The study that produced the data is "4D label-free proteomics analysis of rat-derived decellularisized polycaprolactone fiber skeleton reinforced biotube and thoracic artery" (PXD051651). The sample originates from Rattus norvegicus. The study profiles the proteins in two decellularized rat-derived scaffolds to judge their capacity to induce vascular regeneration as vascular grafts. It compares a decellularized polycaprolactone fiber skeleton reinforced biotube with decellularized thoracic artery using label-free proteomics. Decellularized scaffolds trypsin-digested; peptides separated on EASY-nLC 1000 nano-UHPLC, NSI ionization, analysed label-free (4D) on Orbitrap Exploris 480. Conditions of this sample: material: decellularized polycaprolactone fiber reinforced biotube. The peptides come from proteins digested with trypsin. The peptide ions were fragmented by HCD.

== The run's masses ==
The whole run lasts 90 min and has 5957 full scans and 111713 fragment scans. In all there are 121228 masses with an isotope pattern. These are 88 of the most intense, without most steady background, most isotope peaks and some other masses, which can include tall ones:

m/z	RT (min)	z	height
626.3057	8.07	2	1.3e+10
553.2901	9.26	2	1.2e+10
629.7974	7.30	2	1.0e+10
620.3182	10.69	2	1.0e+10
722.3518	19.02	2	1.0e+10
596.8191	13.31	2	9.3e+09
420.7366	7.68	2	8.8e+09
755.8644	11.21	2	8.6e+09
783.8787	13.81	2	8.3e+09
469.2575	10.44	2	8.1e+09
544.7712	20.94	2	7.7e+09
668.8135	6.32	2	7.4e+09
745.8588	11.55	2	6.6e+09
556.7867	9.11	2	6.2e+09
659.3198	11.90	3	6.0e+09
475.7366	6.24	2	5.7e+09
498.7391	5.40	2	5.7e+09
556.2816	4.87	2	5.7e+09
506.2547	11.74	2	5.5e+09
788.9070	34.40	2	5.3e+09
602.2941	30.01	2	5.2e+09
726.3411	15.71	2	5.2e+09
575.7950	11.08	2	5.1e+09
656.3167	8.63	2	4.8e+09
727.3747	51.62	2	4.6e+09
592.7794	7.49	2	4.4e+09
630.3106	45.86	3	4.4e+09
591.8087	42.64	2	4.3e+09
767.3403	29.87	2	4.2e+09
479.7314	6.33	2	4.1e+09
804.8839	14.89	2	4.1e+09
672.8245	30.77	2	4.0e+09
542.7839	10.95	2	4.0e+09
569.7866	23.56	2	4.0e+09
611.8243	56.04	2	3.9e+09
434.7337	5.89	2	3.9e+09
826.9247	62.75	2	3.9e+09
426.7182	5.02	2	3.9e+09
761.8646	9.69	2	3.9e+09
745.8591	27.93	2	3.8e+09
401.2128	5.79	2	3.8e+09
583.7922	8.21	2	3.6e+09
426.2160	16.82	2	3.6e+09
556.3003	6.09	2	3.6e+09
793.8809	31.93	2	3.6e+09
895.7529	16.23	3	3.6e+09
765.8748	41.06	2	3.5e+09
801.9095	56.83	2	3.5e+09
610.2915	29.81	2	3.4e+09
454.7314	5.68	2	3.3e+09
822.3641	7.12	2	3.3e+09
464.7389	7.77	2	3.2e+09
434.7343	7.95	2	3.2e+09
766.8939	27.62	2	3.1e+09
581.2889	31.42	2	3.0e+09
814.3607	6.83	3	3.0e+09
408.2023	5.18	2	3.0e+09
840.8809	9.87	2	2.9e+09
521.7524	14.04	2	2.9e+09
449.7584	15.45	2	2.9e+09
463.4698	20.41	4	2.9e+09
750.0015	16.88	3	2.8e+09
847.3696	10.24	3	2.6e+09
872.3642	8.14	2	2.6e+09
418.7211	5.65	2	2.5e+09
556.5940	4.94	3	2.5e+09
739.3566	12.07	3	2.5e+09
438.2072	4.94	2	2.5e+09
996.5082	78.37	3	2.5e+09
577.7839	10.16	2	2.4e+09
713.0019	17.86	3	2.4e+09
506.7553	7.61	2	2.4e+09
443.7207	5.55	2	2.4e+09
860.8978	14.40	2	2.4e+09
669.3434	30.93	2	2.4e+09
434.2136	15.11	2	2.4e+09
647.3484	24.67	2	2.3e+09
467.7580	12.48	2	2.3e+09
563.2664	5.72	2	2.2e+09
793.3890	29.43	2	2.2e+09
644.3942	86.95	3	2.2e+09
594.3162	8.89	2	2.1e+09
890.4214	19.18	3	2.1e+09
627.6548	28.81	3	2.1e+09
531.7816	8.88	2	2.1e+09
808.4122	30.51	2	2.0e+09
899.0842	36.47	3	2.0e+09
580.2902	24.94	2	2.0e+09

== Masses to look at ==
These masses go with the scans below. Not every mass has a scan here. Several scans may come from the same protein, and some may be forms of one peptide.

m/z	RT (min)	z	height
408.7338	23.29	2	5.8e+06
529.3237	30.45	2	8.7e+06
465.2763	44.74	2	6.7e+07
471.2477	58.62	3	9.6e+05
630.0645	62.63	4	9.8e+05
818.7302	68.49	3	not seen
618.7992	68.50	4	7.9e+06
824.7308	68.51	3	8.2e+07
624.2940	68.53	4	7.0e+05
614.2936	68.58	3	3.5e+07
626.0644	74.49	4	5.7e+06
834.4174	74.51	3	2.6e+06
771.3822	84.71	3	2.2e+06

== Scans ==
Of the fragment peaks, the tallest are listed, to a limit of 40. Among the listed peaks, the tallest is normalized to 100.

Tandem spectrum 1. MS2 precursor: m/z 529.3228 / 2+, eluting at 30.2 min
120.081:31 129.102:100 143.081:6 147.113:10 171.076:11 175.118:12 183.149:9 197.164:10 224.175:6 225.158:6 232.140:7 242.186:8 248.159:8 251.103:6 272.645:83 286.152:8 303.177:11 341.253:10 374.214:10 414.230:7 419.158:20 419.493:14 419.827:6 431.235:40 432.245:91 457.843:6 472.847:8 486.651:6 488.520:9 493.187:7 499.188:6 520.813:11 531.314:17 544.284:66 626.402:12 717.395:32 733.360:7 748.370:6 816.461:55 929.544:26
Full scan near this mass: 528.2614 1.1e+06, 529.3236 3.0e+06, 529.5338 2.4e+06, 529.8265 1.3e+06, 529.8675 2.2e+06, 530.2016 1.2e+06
Annotated peaks:
147.113  y1 +K
248.159  y2 +T
432.245  y4 +PS
531.314  y5 +V
717.395  y6 +W
816.461  y7 +V
929.544  y8 +L
242.186  b2 +KL
341.253  b3 +V
626.402  b5 +WV
129.102  y1-H2O
414.230  y4-H2O
224.175  b2-H2O
225.158  b2-NH3
520.813  precursor-NH3++
Candidate: KLVWVPSTK, probability 0.99
Source protein: Myosin-9 (Myh9, Q62812)

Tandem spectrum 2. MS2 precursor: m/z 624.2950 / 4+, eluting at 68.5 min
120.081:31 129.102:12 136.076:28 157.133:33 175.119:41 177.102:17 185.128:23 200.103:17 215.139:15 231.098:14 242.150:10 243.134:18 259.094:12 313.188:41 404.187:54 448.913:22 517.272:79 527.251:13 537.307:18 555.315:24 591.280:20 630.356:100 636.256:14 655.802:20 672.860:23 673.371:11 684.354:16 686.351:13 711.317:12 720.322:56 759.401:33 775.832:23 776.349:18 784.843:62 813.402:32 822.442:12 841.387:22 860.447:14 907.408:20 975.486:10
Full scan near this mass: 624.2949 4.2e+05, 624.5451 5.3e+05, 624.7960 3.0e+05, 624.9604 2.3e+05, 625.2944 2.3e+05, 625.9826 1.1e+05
Annotated peaks: none
Candidate: none found

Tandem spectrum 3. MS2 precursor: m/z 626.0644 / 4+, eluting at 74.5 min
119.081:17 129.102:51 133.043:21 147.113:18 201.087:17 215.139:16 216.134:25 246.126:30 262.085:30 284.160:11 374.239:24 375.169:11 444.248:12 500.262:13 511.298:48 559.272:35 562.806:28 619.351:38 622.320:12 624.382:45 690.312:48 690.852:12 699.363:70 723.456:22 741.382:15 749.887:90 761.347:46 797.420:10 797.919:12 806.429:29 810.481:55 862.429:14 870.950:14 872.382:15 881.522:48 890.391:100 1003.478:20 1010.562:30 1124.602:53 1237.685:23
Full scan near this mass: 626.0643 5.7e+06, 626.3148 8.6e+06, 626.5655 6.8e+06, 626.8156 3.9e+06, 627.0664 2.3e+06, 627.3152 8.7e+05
Annotated peaks:
147.113  y1 +K
374.239  y3 +NL
511.298  y4 +H
624.382  y5 +L
723.456  y6 +V
810.481  y7 +S
881.522  y8 +A
1010.562  y9 +E
1124.602  y10 +N
562.806  y10++
1237.685  y11 +L
619.351  y11++
699.363  y12++ +C(cam)
749.887  y13++ +T
500.262  y13+++
806.429  y14++ +L
870.950  y15++ +E
216.134  b2 +SK
444.248  b4 +VE
559.272  b5 +D
690.312  b6 +M
761.347  b7 +A
890.391  b8 +E
1003.478  b9 +L
129.102  y1-H2O
690.852  y12-NH3++
797.420  y14-H2O++
797.919  y14-NH3++
862.429  y15-NH3++
872.382  b8-H2O
201.087  AE internal
215.139  LT internal
262.085  TC(cam) internal
375.169  LTC(cam) internal
133.043  C(cam) immonium
Candidate: SKVEDMAELTC(cam)LNEASVLHNLK, probability 0.99
Source protein: Myosin-9 (Myh9, Q62812) (or a close relative)

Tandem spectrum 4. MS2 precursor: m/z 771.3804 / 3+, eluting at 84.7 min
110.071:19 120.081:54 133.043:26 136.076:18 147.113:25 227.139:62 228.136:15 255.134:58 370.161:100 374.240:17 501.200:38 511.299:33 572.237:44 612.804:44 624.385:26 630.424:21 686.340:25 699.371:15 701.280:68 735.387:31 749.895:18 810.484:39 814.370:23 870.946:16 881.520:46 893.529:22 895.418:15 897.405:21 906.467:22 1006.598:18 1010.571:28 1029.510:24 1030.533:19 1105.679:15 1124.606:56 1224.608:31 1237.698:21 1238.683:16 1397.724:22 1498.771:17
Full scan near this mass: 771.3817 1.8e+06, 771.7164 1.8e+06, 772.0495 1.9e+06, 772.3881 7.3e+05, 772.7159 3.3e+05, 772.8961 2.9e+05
Against scan 3, this peptide measures about 189.11 Da lighter. Shared peaks include scan 3's y7, y8, y9, y10, y11, y12++, y13++ and y15++. Moved by the same mass: scan 3's b4 to 255.134 (b2 here), b5 to 370.161 (b3 here), b6 to 501.200 (b4 here), b7 to 572.237 (b5 here), b8 to 701.280 (b6 here).
Annotated peaks:
147.113  y1 +K
374.240  y3 +NL
511.299  y4 +H
624.385  y5 +L
810.484  y7 +SV
881.520  y8 +A
1010.571  y9 +E
1124.606  y10 +N
1237.698  y11 +L
1397.724  y12 +C(cam)
699.371  y12++
1498.771  y13 +T
749.895  y13++
870.946  y15++ +EL
906.467  y16++ +A
1029.510  y18++ +DM
255.134  b2 +(+26)-VE
370.161  b3 +D
501.200  b4 +M
572.237  b5 +A
701.280  b6 +E
814.370  b7 +L
897.405  b8-H2O
227.139  a2
228.136  LN internal
110.071  H immonium
133.043  C(cam) immonium
Candidate: (+26)-VEDMAELTC(cam)LNEASVLHNLK, probability 0.90
Source protein: Myosin-9 (Myh9, Q62812) (or a close relative)

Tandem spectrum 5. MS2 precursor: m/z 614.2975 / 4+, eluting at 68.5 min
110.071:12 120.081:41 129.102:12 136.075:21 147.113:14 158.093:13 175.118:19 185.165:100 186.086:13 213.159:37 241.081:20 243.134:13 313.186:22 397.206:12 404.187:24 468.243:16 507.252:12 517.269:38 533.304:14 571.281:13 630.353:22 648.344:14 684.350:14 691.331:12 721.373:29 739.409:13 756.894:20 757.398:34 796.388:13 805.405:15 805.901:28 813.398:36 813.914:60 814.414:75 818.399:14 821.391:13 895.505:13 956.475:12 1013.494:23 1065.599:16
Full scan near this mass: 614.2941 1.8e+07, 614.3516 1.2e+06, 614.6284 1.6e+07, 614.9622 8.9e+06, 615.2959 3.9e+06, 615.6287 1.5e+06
Annotated peaks:
175.118  y1 +R
404.187  y3 +ND
517.269  y4 +I
630.353  y5 +L
956.475  y8 +NT(-h2o)E
1013.494  y9 +G
507.252  y9++
571.281  y10++ +Q
821.391  y14++
313.186  b3 +IAQ
684.350  b6 +LEE
813.398  b7 +E
158.093  y1-NH3
Candidate: IAQLEEELEEEQGNT(-h2o)ELINDR, probability 0.60; alternatively IAQLEEELEEEQGNTE(-h2o)LINDR, probability 0.25
Localization is not certain.
Source protein: a variant or close relative of Myosin-9 (Myh9, Q62812)

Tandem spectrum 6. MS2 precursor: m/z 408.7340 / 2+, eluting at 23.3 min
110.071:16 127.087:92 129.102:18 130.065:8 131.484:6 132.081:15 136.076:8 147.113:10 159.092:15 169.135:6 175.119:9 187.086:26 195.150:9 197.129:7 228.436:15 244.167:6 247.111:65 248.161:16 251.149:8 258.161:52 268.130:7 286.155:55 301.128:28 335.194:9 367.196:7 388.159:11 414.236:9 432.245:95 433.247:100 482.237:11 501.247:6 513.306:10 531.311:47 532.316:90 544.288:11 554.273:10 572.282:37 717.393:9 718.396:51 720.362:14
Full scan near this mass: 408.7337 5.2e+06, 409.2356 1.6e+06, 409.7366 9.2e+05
Compared with scan 1, the neutral mass is about 241.18 Da lighter. Shared peaks include that scan's y1, y2, y4, y5 and y6.
Annotated peaks:
147.113  y1 +K
248.161  y2 +T
335.194  y3 +S
432.245  y4 +P
531.311  y5 +V
717.393  y6 +W
286.155  b2 +VW
129.102  y1-H2O
414.236  y4-H2O
513.306  y5-H2O
258.161  a2
159.092  W immonium
Candidate: VWVPSTK, probability 0.99
Source protein: Myosin-9 (Myh9, Q62812)

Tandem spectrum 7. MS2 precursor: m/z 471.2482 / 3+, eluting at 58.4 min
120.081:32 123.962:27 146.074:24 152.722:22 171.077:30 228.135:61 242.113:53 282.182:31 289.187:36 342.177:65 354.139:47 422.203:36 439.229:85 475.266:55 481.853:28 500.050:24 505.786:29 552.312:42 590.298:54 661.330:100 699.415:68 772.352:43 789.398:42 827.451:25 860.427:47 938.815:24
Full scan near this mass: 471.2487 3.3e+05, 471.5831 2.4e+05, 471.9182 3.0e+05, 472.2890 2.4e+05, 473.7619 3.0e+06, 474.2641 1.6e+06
Annotated peaks:
289.187  y3 +AAK
475.266  y4 +W
590.298  y5 +D
661.330  y6 +A
860.427  y8 +AQ
228.135  b2 +IN
342.177  b3 +N
439.229  b4 +P
552.312  b5 +L
422.203  b4-NH3
282.182  PLA internal
Candidate: INNPLAQADWAAK, probability 0.99
Source protein: a variant or close relative of Myosin-9 (Myh9, Q62812)

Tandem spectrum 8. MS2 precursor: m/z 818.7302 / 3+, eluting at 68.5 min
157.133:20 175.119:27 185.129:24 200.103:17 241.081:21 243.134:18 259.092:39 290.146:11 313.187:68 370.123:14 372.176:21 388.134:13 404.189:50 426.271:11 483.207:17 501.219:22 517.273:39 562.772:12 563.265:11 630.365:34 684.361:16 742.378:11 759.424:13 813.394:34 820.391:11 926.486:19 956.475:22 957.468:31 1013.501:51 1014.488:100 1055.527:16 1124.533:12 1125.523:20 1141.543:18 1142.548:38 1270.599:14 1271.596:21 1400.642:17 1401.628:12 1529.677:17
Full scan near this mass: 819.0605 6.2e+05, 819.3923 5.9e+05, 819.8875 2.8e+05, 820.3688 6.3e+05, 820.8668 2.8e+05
Annotated peaks:
175.119  y1 +R
290.146  y2 +D
404.189  y3 +N
517.273  y4 +I
956.475  y8
1013.501  y9 +G
1270.599  y11 +EQ
185.129  b2 +IA
313.187  b3 +Q
426.271  b4 +L
684.361  b6 +EE
813.394  b7 +E
926.486  b8 +L
1055.527  b9 +E
742.378  y6-NH3
1124.533  y10-NH3
562.772  y10-NH3++
157.133  a2
200.103  AQ internal
241.081  EE-H2O internal
243.134  LE internal
259.092  EE internal
370.123  EEE-H2O internal
372.176  LEE internal
388.134  EEE internal
501.219  LEEE internal
Candidate: IAQLEEELEEEQGNT(-h2o)ELINDR, probability 0.75; alternatively IAQLEEELEEEQGNTE(-h2o)LINDR, probability 0.15
Localization is not certain.
Source protein: a variant or close relative of Myosin-9 (Myh9, Q62812)

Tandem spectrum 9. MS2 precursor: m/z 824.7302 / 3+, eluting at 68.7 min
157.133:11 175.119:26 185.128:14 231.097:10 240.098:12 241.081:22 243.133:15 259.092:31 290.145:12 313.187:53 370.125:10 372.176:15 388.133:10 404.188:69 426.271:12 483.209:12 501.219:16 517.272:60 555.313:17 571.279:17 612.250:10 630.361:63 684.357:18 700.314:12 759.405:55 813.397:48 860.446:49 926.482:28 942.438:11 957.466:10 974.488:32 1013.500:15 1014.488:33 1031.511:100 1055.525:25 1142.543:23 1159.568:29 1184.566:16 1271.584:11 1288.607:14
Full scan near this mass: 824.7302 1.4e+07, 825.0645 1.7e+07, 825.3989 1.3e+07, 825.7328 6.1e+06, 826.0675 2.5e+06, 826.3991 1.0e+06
Annotated peaks:
175.119  y1 +R
290.145  y2 +D
404.188  y3 +N
517.272  y4 +I
630.361  y5 +L
759.405  y6 +E
860.446  y7 +T
974.488  y8 +N
1031.511  y9 +G
1159.568  y10 +Q
1288.607  y11 +E
185.128  b2 +IA
313.187  b3 +Q
426.271  b4 +L
555.313  b5 +E
684.357  b6 +E
813.397  b7 +E
926.482  b8 +L
1055.525  b9 +E
1184.566  b10 +E
957.466  y8-NH3
1013.500  y9-H2O
1014.488  y9-NH3
1142.543  y10-NH3
571.279  y10-H2O++
1271.584  y11-NH3
157.133  a2
231.097  TE internal
241.081  EE-H2O internal
243.133  LE internal
259.092  EE internal
370.125  EEE-H2O internal
372.176  LEE internal
388.133  EEE internal
501.219  LEEE internal
Candidate: IAQLEEELEEEQGNTELINDR, probability 0.99
Source protein: a variant or close relative of Myosin-9 (Myh9, Q62812)

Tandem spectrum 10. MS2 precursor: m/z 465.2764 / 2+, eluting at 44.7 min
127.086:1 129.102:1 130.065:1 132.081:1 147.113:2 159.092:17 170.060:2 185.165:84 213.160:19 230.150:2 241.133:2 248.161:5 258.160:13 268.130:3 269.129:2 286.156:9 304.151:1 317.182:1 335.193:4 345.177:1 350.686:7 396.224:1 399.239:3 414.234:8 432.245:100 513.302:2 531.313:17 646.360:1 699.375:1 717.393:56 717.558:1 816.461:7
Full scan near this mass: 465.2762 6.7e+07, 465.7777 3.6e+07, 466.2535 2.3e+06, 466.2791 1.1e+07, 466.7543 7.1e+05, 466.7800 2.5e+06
Against scan 6, the neutral mass is about 113.08 Da heavier. Recurring here: scan 6's y1, y2, y3, y4, y5 and y6. Shifted by that mass: that scan's b2 to 399.239 (b3 here).
Annotated peaks:
147.113  y1 +K
248.161  y2 +T
335.193  y3 +S
432.245  y4 +P
531.313  y5 +V
717.393  y6 +W
816.461  y7 +V
213.160  b2 +LV
399.239  b3 +W
129.102  y1-H2O
230.150  y2-H2O
317.182  y3-H2O
414.234  y4-H2O
513.302  y5-H2O
699.375  y6-H2O
350.686  y6-NH3++
185.165  a2
258.160  VW-CO internal
286.156  VW internal
159.092  W immonium
Candidate: LVWVPSTK, probability 0.99
Source protein: Myosin-9 (Myh9, Q62812)

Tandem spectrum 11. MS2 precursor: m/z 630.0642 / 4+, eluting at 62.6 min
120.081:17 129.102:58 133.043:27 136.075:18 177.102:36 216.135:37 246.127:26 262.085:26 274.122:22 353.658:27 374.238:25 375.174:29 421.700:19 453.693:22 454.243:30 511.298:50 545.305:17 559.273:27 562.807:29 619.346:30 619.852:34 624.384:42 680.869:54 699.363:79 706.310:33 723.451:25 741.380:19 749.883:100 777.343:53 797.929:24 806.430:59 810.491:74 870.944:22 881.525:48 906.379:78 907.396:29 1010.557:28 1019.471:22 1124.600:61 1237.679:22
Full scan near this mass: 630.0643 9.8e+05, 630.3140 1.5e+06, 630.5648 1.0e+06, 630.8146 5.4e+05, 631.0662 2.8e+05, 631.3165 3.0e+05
Compared with scan 3, this peptide measures about 16.00 Da heavier. The peaks in common include scan 3's y10, y10++, y11, y11++, y12++, y13++, y14++ and y15++. Shifted by that mass: that scan's b6 to 706.310, b7 to 777.343, b8 to 906.379, b9 to 1019.471.
Annotated peaks:
374.238  y3 +NLK
511.298  y4 +H
624.384  y5 +L
723.451  y6 +V
810.491  y7 +S
881.525  y8 +A
1010.557  y9 +E
1124.600  y10 +N
562.807  y10++
1237.679  y11 +L
619.346  y11++
699.363  y12++ +C(cam)
749.883  y13++ +T
806.430  y14++ +L
870.944  y15++ +E
216.135  b2 +SK
559.273  b5 +VED
706.310  b6 +M(ox)
353.658  b6++
777.343  b7 +A
906.379  b8 +E
453.693  b8++
1019.471  b9 +L
129.102  y1-H2O
741.380  y13-NH3++
797.929  y14-NH3++
246.127  C(cam)L-CO internal
262.085  TC(cam) internal
274.122  C(cam)L internal
133.043  C(cam) immonium
619.852  y11++ iso1
Candidate: SKVEDM(ox)AELTC(cam)LNEASVLHNLK, probability 0.99
Source protein: Myosin-9 (Myh9, Q62812) (or a close relative)

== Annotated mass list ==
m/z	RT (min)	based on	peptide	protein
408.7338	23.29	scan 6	VWVPSTK	Myh9
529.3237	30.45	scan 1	KLVWVPSTK	Myh9
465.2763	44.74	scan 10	LVWVPSTK	Myh9
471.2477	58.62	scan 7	INNPLAQADWAAK	a variant or close relative of Myh9
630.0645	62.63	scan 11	SKVEDM(ox)AELTC(cam)LNEASVLHNLK	Myh9 (or a close relative)
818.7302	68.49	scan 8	IAQLEEELEEEQGNT(-h2o)ELINDR (site uncertain)	a variant or close relative of Myh9
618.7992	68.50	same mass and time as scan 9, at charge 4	IAQLEEELEEEQGNTELINDR	a variant or close relative of Myh9
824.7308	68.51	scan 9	IAQLEEELEEEQGNTELINDR	a variant or close relative of Myh9
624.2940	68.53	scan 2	unknown	-
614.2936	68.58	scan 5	IAQLEEELEEEQGNT(-h2o)ELINDR (site uncertain)	a variant or close relative of Myh9
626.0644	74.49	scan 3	SKVEDMAELTC(cam)LNEASVLHNLK	Myh9 (or a close relative)
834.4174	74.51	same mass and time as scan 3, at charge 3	SKVEDMAELTC(cam)LNEASVLHNLK	Myh9 (or a close relative)
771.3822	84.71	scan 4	(+26)-VEDMAELTC(cam)LNEASVLHNLK	Myh9 (or a close relative)

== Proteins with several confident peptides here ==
- Scans 1, 3, 4, 5, 6, 7, 8, 9, 10 and 11: 7 peptides of Myosin-9 (Myh9, Q62812) or of its close relatives.